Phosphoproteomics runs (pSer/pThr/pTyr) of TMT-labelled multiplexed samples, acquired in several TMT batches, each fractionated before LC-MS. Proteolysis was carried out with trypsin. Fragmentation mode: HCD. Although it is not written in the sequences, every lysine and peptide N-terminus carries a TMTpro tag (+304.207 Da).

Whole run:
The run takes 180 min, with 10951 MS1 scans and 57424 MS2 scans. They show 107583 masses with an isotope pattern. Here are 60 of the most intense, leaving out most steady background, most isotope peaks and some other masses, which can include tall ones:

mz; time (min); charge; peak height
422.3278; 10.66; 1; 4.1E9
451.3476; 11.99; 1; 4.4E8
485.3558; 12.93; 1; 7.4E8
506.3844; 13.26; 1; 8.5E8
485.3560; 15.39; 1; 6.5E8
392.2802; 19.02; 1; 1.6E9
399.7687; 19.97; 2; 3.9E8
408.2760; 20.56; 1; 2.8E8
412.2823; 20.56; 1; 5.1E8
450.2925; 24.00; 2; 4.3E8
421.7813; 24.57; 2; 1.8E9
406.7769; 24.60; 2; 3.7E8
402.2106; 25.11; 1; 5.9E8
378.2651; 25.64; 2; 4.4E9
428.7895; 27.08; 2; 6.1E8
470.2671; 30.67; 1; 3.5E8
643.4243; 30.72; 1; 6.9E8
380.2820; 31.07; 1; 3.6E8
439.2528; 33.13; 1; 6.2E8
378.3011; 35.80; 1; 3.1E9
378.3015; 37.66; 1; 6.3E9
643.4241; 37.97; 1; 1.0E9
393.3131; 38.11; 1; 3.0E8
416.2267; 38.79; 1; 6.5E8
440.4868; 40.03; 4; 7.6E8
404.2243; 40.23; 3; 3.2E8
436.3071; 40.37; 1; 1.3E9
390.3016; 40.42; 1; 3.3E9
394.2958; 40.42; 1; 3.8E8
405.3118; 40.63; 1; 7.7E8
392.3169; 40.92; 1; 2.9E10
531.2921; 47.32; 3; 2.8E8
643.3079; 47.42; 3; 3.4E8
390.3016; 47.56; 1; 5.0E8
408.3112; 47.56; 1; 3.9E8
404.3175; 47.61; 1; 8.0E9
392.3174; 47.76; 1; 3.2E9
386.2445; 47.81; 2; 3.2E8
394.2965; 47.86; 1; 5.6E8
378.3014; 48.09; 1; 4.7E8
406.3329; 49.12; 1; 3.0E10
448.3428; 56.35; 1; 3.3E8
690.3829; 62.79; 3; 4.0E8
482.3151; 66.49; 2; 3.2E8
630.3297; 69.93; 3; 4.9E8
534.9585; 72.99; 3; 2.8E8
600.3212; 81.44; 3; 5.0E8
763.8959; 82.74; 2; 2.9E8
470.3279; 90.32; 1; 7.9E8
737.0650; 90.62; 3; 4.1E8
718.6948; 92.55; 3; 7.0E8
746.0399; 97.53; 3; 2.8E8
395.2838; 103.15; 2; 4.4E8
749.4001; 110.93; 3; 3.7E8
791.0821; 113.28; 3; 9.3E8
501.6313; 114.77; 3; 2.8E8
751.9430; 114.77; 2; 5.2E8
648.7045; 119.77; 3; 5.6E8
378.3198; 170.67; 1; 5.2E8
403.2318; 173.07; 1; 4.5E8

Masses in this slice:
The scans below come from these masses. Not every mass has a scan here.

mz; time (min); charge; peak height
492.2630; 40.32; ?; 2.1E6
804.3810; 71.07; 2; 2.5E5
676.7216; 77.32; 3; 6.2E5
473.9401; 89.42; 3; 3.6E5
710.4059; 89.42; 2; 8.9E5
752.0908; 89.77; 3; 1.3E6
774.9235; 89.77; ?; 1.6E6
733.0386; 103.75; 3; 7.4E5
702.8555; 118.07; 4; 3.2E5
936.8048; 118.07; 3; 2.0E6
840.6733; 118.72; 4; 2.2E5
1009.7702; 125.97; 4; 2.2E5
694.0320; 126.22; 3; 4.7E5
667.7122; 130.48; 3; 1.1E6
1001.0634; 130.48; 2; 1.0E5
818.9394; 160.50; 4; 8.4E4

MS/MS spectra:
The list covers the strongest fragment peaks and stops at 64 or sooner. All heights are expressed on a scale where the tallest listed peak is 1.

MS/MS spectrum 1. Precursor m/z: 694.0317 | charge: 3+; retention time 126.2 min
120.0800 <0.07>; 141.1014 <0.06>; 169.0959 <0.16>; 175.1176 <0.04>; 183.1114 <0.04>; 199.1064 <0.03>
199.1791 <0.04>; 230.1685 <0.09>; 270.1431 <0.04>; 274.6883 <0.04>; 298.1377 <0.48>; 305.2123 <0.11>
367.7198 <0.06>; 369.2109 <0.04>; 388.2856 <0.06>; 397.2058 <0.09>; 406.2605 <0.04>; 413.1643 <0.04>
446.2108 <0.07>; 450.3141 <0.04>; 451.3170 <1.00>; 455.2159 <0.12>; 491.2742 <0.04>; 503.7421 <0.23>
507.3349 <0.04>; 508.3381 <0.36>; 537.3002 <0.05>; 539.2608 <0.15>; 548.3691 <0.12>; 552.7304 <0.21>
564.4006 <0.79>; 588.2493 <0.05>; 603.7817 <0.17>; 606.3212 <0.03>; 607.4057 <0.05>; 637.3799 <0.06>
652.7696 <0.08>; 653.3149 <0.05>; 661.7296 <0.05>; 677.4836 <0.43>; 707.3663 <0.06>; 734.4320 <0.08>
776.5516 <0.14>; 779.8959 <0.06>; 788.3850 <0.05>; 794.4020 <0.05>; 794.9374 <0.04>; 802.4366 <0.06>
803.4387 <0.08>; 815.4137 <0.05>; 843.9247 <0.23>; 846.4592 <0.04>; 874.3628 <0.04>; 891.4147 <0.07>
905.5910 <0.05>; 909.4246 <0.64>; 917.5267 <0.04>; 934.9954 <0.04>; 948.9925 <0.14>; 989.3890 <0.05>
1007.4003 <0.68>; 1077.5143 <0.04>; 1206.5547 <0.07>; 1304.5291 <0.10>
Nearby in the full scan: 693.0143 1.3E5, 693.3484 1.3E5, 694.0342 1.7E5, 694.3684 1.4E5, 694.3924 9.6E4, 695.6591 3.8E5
Annotation:
141.1014 → internal PA-CO
169.0959 → internal PA
298.1377 → internal PAE
305.2123 → whole tag
397.2058 → internal PAEV
406.2605 → b1
413.1643 → internal DPAE
451.3170 → y1
537.3002 → b2
564.4006 → y2
606.3212 → b3-H3PO4
677.4836 → y3
707.3663 → b4-H3PO4
776.5516 → y4
794.4020 → b5-H3PO4
874.3628 → b5-H2O
905.5910 → y5
909.4246 → b6-H3PO4
989.3890 → b6-H2O
1007.4003 → b6
1077.5143 → b8-H3PO4
1206.5547 → b9-H3PO4
1304.5291 → b9
Putative peptide: TMS[+79.9663]TSDPAEVLIK
Confidence in the match: 70%
Alternatives: TMST[+79.9663]SDPAEVLIK (15%); TMSTS[+79.9663]DPAEVLIK (10%)

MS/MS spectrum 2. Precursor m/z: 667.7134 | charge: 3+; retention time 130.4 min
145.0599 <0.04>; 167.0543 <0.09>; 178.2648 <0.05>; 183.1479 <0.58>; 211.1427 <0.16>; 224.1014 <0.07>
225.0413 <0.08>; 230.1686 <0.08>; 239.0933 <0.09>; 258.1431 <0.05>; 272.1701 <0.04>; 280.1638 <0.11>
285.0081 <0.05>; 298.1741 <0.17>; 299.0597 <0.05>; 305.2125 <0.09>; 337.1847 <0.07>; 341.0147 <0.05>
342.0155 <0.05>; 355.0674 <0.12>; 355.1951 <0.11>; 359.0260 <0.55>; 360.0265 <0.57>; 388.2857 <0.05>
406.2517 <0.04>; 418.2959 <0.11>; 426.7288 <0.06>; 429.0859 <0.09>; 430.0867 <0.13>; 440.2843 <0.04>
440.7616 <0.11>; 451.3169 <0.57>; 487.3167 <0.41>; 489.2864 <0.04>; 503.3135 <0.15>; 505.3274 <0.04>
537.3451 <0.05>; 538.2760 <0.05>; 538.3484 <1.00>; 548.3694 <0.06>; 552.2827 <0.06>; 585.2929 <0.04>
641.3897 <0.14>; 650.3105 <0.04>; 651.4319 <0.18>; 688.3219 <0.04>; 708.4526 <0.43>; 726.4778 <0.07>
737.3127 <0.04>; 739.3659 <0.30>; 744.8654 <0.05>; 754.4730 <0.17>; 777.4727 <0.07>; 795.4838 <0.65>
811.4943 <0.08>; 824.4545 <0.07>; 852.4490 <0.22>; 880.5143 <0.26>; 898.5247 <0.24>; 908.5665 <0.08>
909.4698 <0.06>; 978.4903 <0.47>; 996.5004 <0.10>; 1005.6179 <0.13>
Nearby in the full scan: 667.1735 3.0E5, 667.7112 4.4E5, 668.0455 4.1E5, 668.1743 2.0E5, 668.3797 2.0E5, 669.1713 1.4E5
Annotation:
145.0599 → internal GS
183.1479 → internal PI-CO
211.1427 → internal PI
258.1431 → internal LGS
280.1638 → internal SPI-H2O
298.1741 → internal SPI
305.2125 → whole tag
355.1951 → internal LGSP
418.2959 → b1
451.3169 → y1
487.3167 → b2-H3PO4
503.3135 → y7++
538.3484 → y2
585.2929 → b2
641.3897 → b4-H3PO4
651.4319 → y3
708.4526 → y4
739.3659 → b4
754.4730 → b5-H3PO4
777.4727 → y5-H2O
795.4838 → y5
811.4943 → b6-H3PO4
824.4545 → a5
852.4490 → b5
898.5247 → b7-H3PO4
908.5665 → y6
909.4698 → b6
978.4903 → b7-H2O
996.5004 → b7
1005.6179 → y7
Putative peptide: LS[+79.9663]PGLGSPISGLSK
Confidence in the match: 99%

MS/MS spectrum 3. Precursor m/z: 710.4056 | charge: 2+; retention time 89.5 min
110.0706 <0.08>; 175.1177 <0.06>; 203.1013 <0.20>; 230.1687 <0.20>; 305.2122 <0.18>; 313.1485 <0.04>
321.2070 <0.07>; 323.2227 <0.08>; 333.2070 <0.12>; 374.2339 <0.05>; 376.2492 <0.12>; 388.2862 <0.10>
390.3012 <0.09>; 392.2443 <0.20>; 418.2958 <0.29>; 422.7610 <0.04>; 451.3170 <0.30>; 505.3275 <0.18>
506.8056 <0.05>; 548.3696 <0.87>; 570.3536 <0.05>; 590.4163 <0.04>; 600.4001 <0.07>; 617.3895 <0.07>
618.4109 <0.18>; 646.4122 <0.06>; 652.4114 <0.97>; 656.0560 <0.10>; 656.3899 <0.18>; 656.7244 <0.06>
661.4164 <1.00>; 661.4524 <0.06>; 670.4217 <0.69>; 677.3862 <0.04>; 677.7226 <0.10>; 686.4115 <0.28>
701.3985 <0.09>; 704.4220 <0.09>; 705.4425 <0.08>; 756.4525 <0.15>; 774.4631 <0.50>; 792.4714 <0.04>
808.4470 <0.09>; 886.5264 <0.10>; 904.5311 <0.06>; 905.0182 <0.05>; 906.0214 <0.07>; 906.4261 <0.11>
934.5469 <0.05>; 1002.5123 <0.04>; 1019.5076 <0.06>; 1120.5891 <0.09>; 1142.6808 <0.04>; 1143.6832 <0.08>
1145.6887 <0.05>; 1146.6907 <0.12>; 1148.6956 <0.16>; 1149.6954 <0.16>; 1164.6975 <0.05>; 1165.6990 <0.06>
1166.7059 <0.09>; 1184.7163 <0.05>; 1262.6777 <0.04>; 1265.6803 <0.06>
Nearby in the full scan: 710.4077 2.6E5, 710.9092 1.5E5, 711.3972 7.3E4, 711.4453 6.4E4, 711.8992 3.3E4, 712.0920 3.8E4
Annotation:
305.2122 → whole tag
390.3012 → a1
418.2958 → b1
451.3170 → y1
505.3275 → b2
548.3696 → y2
590.4163 → a3
600.4001 → b3-H2O
617.3895 → y3-H3PO4
618.4109 → b3
661.4164 → precursor-H3PO4++
701.3985 → precursor-H2O++
704.4220 → y4-H3PO4
705.4425 → b4
774.4631 → b5-H3PO4
904.5311 → y6-H3PO4
1002.5123 → y6
Putative peptide: LSISS[+79.9663]PK
Confidence in the match: 99%

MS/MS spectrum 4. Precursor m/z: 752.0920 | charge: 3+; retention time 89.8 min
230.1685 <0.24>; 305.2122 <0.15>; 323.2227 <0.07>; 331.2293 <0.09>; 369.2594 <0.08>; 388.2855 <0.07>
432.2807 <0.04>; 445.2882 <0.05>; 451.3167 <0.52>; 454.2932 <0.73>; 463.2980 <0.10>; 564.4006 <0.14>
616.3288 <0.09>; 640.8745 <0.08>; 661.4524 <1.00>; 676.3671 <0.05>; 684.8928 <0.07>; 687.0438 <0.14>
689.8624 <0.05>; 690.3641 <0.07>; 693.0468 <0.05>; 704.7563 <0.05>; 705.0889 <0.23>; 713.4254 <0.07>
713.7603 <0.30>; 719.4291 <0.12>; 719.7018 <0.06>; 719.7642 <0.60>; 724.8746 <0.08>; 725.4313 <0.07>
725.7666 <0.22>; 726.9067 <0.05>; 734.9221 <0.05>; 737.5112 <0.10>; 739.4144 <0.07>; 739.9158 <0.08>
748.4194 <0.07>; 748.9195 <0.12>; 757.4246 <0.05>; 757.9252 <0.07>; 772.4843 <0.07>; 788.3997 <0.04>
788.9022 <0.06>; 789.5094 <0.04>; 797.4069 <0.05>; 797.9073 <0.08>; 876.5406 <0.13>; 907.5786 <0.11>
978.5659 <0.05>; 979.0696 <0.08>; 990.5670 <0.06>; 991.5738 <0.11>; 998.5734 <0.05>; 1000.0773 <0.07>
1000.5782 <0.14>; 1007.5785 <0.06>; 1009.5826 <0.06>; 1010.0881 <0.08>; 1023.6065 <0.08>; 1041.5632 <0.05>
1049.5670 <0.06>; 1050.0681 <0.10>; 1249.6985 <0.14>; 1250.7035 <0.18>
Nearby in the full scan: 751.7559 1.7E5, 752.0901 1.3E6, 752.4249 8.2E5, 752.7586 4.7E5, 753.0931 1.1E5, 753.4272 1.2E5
Annotation:
305.2122 → whole tag
331.2293 → y3++
369.2594 → b1++
451.3167 → y1
454.2932 → b3-H3PO4++
564.4006 → y2
616.3288 → b5++
640.8745 → b6-H3PO4++
661.4524 → y3
689.8624 → b6++
690.3641 → b6++ M+1
719.4291 → precursor-H3PO4+++
737.5112 → b1
748.4194 → b8-H3PO4++
772.4843 → y4-NH3
788.3997 → b8-H2O++
788.9022 → b8-H2O++ M+1
789.5094 → y4
797.4069 → b8++
797.9073 → b8++ M+1
876.5406 → y5
907.5786 → b3-H3PO4
1023.6065 → y6
1249.6985 → y8
1250.7035 → y8 M+1
Putative peptide: KTS[+79.9663]PEFSQPLK
Confidence in the match: 98%

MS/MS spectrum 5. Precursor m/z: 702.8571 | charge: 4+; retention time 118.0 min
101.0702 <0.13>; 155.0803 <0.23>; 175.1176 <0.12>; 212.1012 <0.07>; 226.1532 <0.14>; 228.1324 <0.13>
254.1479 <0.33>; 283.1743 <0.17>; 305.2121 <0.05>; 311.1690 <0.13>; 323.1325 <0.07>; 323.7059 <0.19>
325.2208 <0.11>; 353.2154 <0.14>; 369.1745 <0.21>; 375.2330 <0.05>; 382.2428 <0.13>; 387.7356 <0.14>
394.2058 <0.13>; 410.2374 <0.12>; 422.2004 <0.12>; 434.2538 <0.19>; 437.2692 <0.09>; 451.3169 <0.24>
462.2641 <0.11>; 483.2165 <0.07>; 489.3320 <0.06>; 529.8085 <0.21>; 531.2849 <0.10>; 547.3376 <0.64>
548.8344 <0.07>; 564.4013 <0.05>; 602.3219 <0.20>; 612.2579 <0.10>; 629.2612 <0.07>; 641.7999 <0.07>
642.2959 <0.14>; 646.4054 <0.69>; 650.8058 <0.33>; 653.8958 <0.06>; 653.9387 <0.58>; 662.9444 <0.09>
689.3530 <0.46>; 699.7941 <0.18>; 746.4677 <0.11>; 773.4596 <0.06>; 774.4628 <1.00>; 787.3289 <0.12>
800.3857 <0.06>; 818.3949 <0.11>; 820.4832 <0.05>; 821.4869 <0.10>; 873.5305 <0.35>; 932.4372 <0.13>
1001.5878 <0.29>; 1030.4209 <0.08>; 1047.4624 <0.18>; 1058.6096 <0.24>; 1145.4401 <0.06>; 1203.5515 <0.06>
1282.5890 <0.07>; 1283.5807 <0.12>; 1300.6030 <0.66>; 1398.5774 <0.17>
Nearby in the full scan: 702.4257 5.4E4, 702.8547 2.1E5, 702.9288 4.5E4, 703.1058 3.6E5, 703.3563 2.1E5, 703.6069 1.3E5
Annotation:
101.0702 → immonium Q
155.0803 → internal GP
175.1176 → y1
212.1012 → internal GPG
228.1324 → internal VQ
254.1479 → internal PGV
305.2121 → whole tag
311.1690 → internal GPGV
353.2154 → internal PGVV
369.1745 → internal PGVD
375.2330 → y3
434.2538 → b1
462.2641 → y4
483.2165 → internal PGVDN
531.2849 → y5-H3PO4
547.3376 → b2
602.3219 → y6-H3PO4
612.2579 → internal PGVDNE
629.2612 → y5
646.4054 → b3
650.8058 → y13-H3PO4++
689.3530 → y7-H3PO4
699.7941 → y13++
746.4677 → a4
774.4628 → b4
787.3289 → y7
818.3949 → y8-H3PO4
873.5305 → b5
932.4372 → y9-H3PO4
1001.5878 → b6
1030.4209 → y9
1047.4624 → y10-H3PO4
1058.6096 → b7
1145.4401 → y10
1203.5515 → y12-H3PO4
1300.6030 → y13-H3PO4
1398.5774 → y13
Putative peptide: ELVQVQGPGVVPGVDNESAS[+79.9663]SSIR
Confidence in the match: 95%

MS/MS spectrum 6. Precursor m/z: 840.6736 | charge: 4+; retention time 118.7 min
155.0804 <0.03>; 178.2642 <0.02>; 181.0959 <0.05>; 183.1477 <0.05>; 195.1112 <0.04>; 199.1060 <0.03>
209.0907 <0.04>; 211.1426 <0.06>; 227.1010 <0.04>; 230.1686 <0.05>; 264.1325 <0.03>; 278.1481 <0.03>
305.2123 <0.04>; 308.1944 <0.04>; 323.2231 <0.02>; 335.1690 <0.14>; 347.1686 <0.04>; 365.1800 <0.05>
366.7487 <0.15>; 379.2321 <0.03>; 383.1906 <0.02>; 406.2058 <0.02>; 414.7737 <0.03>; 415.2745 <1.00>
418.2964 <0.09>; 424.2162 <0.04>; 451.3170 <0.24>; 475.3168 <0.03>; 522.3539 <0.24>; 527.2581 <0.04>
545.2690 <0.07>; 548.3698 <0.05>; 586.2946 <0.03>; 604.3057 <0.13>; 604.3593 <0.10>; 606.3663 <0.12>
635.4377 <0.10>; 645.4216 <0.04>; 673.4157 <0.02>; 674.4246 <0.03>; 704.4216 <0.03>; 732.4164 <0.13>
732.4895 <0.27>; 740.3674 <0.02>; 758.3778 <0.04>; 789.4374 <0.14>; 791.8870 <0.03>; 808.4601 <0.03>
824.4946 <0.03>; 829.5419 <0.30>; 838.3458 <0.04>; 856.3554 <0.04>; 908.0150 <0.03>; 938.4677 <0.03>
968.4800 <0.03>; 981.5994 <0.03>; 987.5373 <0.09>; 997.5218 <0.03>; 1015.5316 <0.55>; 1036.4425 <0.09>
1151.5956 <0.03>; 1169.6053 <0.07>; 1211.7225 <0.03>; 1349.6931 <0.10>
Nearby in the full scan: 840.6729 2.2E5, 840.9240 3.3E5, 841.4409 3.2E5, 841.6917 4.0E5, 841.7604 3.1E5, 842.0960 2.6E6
Annotation:
155.0804 → internal GP
181.0959 → internal PT-H2O
183.1477 → internal PL-CO
195.1112 → internal PP
199.1060 → internal PT
209.0907 → internal PE-H2O
211.1426 → internal PL
227.1010 → internal PE
305.2123 → whole tag
308.1944 → internal PPL
366.7487 → y4++
379.2321 → internal PPLA
383.1906 → internal TPPS
415.2745 → y5++
418.2964 → b1
451.3170 → y1
475.3168 → b2
522.3539 → y2
604.3593 → b3
606.3663 → y9++
635.4377 → y3
704.4216 → a4
732.4164 → b4
732.4895 → y4
789.4374 → b5
829.5419 → y5
908.0150 → y15-H3PO4++
987.5373 → a7
997.5218 → b7-H2O
1015.5316 → b7
1151.5956 → b9-H2O
1169.6053 → b9
1211.7225 → y9
1349.6931 → b11-H3PO4
Putative peptide: LGEQGPEPGPT[+79.9663]PPQT[+79.9663]PTPPSTPPLAK
Confidence in the match: 55%
Alternatives: LGEQGPEPGPT[+79.9663]PPQTPT[+79.9663]PPSTPPLAK (35%); LGEQGPEPGPTPPQT[+79.9663]PT[+79.9663]PPSTPPLAK (5%)

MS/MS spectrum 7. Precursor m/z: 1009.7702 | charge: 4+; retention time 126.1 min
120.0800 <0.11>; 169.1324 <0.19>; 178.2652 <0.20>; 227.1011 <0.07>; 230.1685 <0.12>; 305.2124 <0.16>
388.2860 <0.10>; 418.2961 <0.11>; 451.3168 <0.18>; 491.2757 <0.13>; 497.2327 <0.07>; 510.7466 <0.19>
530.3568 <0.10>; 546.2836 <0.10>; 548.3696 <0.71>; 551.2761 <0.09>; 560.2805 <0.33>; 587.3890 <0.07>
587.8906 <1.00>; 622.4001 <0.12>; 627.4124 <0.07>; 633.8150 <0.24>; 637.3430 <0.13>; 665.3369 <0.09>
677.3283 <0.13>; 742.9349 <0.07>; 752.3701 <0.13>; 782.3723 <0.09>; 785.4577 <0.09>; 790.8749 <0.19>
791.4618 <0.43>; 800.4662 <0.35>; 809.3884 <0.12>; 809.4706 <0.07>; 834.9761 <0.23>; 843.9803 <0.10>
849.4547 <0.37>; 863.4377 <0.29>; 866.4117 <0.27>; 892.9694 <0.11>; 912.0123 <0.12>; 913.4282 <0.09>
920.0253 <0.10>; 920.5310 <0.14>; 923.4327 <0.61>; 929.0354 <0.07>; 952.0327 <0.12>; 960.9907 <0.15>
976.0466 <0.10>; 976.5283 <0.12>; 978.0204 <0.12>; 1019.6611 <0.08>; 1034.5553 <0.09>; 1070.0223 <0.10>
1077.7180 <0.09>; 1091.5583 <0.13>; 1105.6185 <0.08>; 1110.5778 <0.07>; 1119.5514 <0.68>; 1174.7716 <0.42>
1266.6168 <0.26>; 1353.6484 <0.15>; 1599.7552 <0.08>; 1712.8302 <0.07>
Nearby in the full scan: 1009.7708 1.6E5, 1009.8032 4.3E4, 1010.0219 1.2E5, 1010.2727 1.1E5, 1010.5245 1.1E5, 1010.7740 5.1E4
Annotation:
120.0800 → immonium F
305.2124 → whole tag
451.3168 → y1
491.2757 → b2
530.3568 → y2-H2O
548.3696 → y2
587.8906 → y5++
622.4001 → y6-H3PO4++
627.4124 → internal PPK
637.3430 → a4
665.3369 → b4
752.3701 → b5
800.4662 → y10-H3PO4++
809.3884 → b6
843.9803 → y11-H3PO4++
849.4547 → y10++
866.4117 → b7
892.9694 → y11++
923.4327 → b8
929.0354 → y13-H3PO4++
978.0204 → y13++
1077.7180 → y4
1091.5583 → a10
1119.5514 → b10
1174.7716 → y5
1266.6168 → b11
1353.6484 → b12
Putative peptide: ADSSSGGGPVFSSTGILEQGLSPGDSS[+79.9663]PPKPK
Confidence in the match: 95%

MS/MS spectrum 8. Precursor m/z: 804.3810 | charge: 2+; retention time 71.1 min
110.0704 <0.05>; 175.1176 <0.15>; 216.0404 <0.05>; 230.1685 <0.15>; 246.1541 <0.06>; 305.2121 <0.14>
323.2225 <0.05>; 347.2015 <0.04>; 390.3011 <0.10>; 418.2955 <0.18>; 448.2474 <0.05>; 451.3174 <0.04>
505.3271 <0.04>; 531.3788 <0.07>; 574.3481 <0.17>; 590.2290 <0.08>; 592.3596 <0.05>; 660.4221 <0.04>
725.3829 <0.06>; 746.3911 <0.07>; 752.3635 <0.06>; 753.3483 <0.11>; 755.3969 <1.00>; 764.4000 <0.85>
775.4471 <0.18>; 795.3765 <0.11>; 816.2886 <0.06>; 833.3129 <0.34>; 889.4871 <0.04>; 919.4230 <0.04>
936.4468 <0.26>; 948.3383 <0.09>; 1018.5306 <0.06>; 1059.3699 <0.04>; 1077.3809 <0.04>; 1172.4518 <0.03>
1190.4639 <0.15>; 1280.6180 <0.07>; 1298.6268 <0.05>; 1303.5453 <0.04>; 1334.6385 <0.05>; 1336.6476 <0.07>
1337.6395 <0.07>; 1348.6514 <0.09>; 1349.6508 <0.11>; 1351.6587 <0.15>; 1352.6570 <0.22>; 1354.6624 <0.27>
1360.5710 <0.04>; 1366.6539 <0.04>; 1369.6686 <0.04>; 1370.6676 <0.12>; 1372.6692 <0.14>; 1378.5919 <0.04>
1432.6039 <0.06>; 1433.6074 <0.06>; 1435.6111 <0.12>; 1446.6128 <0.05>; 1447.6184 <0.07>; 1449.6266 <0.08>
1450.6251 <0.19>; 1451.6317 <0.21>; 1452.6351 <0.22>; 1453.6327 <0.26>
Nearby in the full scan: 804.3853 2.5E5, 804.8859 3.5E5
Annotation:
175.1176 → y1
216.0404 → immonium Y(ph)
246.1541 → y2
305.2121 → whole tag
347.2015 → y3
390.3011 → a1
418.2955 → b1
531.3788 → b2
590.2290 → y4
660.4221 → b3
755.3969 → precursor-H3PO4++
775.4471 → b4
795.3765 → precursor-H2O++
816.2886 → y6-NH3
833.3129 → y6
889.4871 → b5
948.3383 → y7
1018.5306 → b6
1059.3699 → y8-H2O
1077.3809 → y8
1172.4518 → y9-H2O
1190.4639 → y9
Putative peptide: LIEDNEY[+79.9663]TAR
Confidence in the match: 90%
Alternatives: IIEDNEY[+79.9663]TAR (5%)

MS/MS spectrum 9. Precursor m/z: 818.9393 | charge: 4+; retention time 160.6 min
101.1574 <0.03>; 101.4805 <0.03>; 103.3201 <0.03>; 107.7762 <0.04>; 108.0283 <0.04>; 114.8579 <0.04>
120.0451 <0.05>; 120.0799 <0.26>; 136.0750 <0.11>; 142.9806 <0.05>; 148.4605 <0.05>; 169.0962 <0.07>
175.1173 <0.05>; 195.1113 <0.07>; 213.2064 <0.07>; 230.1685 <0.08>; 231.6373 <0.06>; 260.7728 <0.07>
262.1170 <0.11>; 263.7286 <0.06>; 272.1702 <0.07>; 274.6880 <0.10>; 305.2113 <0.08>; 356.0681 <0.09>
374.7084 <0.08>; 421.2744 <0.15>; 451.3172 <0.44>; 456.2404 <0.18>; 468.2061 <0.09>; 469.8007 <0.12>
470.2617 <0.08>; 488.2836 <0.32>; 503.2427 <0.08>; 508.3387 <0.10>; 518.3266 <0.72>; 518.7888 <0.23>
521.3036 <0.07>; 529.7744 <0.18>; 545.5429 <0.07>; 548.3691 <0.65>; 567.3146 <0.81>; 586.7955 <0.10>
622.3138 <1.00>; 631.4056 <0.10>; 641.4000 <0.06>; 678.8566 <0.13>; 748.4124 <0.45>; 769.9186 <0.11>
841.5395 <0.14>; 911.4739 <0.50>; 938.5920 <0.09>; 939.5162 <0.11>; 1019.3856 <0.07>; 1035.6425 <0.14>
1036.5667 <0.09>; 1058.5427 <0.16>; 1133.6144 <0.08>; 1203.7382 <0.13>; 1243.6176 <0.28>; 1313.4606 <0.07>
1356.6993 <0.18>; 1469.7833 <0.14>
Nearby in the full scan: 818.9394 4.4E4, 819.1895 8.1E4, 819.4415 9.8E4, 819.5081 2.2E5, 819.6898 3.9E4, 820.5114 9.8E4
Annotation:
120.0799 → immonium F
136.0750 → immonium Y
169.0962 → internal PA
195.1113 → internal PP
262.1170 → internal FN
274.6880 → y2++
305.2113 → whole tag
421.2744 → y5-H3PO4++
451.3172 → y1
469.8007 → y6-H3PO4++
470.2617 → y5++
518.3266 → y7-H3PO4++
518.7888 → y6++
548.3691 → y2
567.3146 → y7++
631.4056 → y3-H3PO4
748.4124 → b5
841.5395 → y5-H3PO4
911.4739 → b6
938.5920 → y6-H3PO4
939.5162 → y5
1035.6425 → y7-H3PO4
1036.5667 → y6
1058.5427 → b7
1133.6144 → y7
1203.7382 → y9-H3PO4
1243.6176 → b9
1356.6993 → b10
1469.7833 → b11
Putative peptide: EGSGLYFNAIISTSNIPAPPPIT[+79.9663]PK
Confidence in the match: 98%

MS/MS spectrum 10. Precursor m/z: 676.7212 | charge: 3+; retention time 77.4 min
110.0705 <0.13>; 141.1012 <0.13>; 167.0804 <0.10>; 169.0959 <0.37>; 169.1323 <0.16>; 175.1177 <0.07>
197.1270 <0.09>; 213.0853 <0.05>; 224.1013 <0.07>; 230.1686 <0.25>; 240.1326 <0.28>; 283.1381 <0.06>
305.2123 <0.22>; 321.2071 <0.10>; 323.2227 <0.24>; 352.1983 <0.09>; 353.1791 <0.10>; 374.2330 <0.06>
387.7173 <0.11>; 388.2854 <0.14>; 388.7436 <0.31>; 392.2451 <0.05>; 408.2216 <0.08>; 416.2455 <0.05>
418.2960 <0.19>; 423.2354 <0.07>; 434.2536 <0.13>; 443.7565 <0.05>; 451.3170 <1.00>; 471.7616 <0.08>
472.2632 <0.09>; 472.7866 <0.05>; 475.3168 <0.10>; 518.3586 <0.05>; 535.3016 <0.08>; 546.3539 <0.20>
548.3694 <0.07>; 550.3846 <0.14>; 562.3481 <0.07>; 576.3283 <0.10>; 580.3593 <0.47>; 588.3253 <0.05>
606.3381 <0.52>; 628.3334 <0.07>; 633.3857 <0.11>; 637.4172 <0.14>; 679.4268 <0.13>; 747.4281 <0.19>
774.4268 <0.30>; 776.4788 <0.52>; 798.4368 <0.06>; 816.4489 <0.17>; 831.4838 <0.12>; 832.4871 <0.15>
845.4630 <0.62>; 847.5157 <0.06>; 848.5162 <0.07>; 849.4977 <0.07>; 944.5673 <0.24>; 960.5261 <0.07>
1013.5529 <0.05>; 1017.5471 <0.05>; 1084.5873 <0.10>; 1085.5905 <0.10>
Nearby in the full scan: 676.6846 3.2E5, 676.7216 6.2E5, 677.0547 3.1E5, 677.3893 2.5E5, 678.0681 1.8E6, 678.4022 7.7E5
Annotation:
141.1012 → internal AP-CO
169.0959 → internal AP
169.1323 → internal PV-CO
197.1270 → internal PV
240.1326 → internal APA
305.2123 → whole tag
388.7436 → y4++
408.2216 → internal PAAPA
434.2536 → b1
451.3170 → y1
472.7866 → y6++
535.3016 → b2
562.3481 → y2-H2O
580.3593 → y2
588.3253 → b3-H2O
606.3381 → b3
679.4268 → y3
747.4281 → y13++
774.4268 → b5
776.4788 → y4
845.4630 → b6
847.5157 → y5
848.5162 → y5 M+1
944.5673 → y6
1013.5529 → b8
1084.5873 → b9
1085.5905 → b9 M+1
Putative peptide: ETAPAAPAAPAPVEK
Confidence in the match: 99%

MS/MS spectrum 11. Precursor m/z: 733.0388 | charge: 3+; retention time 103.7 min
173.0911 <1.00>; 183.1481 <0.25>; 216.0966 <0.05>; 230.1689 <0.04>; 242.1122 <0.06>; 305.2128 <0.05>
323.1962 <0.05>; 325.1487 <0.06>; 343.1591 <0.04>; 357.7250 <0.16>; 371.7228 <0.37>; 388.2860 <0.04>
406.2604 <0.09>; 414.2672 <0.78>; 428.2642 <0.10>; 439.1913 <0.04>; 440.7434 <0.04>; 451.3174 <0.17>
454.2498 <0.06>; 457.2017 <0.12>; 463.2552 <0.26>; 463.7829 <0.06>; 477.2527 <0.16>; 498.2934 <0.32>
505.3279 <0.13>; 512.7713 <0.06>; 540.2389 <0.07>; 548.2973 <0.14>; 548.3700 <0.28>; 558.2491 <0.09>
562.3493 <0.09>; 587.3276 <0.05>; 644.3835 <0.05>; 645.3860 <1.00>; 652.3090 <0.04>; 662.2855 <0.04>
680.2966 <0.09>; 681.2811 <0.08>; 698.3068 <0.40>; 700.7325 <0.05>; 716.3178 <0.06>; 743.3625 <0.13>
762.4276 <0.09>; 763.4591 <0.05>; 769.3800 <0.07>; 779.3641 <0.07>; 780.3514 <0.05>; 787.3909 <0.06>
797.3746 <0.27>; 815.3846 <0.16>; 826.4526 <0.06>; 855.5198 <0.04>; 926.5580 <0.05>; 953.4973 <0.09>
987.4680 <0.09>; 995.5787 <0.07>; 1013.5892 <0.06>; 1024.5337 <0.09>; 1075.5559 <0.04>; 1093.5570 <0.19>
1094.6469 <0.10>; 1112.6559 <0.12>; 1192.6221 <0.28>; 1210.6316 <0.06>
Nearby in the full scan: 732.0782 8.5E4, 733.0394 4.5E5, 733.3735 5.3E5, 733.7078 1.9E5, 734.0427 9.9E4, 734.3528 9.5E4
Annotation:
173.0911 → y2
242.1122 → internal PGS
305.2128 → whole tag
343.1591 → internal PGST
406.2604 → b1
457.2017 → internal PGSTN
505.3279 → b2
558.2491 → internal PGSTNT
562.3493 → b3
645.3860 → b4-H3PO4
743.3625 → b4
815.3846 → y9-H2O
855.5198 → b6-H3PO4
926.5580 → b7-H3PO4
953.4973 → b6
987.4680 → y11
1013.5892 → b8-H3PO4
1024.5337 → b7
1093.5570 → b8-H2O
1112.6559 → b9-H3PO4
1192.6221 → b9-H2O
1210.6316 → b9
Putative peptide: TVGT[+79.9663]PIASVPGSTNTGTVPG
Confidence in the match: 90%

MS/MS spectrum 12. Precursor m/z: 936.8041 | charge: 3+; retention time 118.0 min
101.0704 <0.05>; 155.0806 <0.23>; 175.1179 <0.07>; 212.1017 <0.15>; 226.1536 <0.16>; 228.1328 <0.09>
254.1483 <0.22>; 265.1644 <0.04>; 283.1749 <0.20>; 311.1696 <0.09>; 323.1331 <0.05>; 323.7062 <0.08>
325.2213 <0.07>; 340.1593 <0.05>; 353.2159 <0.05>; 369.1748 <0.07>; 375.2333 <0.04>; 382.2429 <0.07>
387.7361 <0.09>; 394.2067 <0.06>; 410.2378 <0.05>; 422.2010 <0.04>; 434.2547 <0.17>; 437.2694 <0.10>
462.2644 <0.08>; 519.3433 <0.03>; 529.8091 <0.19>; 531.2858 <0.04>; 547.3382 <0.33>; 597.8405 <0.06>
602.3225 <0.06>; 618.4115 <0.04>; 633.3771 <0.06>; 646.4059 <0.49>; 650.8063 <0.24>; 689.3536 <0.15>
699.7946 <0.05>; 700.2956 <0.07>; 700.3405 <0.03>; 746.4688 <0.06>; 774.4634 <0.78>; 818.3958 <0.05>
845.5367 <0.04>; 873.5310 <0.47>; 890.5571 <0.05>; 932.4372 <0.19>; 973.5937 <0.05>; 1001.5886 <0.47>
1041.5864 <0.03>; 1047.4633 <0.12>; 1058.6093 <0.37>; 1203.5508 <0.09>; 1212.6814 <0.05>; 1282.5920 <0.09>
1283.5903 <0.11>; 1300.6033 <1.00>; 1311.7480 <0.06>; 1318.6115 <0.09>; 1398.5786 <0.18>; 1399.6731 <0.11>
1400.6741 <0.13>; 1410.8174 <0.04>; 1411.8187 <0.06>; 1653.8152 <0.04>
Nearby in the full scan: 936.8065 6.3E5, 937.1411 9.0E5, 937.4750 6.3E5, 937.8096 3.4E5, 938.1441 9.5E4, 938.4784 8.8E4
Same neutral mass as scan 5, at another charge and at about the same time. Shared peaks include that scan's b5, b6, b7, y1, y3, y4, y13 and y13++.
Annotation:
101.0704 → immonium Q
155.0806 → internal GP
175.1179 → y1
212.1017 → internal GPG
228.1328 → internal VQ
254.1483 → internal PGV
311.1696 → internal GPGV
340.1593 → internal QGPG
353.2159 → internal PGVV
369.1748 → internal PGVD
375.2333 → y3
434.2547 → b1
462.2644 → y4
519.3433 → a2
531.2858 → y5-H3PO4
547.3382 → b2
602.3225 → y6-H3PO4
618.4115 → a3
646.4059 → b3
650.8063 → y13-H3PO4++
689.3536 → y7-H3PO4
699.7946 → y13++
700.2956 → y6
700.3405 → y14-H3PO4++
746.4688 → a4
774.4634 → b4
818.3958 → y8-H3PO4
845.5367 → a5
873.5310 → b5
932.4372 → y9-H3PO4
973.5937 → a6
1001.5886 → b6
1041.5864 → b7-NH3
1047.4633 → y10-H3PO4
1058.6093 → b7
1203.5508 → y12-H3PO4
1212.6814 → b9
1300.6033 → y13-H3PO4
1311.7480 → b10
1398.5786 → y13
1399.6731 → y14-H3PO4
1400.6741 → y14-H3PO4 M+1
1410.8174 → b11
1411.8187 → b11 M+1
Putative peptide: ELVQVQGPGVVPGVDNESAS[+79.9663]SSIR
Confidence in the match: 90%

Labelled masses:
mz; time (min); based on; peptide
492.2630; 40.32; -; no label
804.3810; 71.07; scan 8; LIEDNEY[+79.9663]TAR
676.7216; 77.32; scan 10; ETAPAAPAAPAPVEK
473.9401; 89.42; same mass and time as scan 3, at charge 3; LSISS[+79.9663]PK
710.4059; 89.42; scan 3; LSISS[+79.9663]PK
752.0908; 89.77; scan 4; KTS[+79.9663]PEFSQPLK
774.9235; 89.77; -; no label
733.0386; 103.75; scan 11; TVGT[+79.9663]PIASVPGSTNTGTVPG
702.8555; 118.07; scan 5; ELVQVQGPGVVPGVDNESAS[+79.9663]SSIR
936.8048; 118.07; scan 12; ELVQVQGPGVVPGVDNESAS[+79.9663]SSIR
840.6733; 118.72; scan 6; LGEQGPEPGPT[+79.9663]PPQT[+79.9663]PTPPSTPPLAK (site uncertain)
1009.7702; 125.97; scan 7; ADSSSGGGPVFSSTGILEQGLSPGDSS[+79.9663]PPKPK
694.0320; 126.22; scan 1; TMS[+79.9663]TSDPAEVLIK (site uncertain)
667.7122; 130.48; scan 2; LS[+79.9663]PGLGSPISGLSK
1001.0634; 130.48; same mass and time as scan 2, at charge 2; LS[+79.9663]PGLGSPISGLSK
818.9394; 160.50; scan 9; EGSGLYFNAIISTSNIPAPPPIT[+79.9663]PK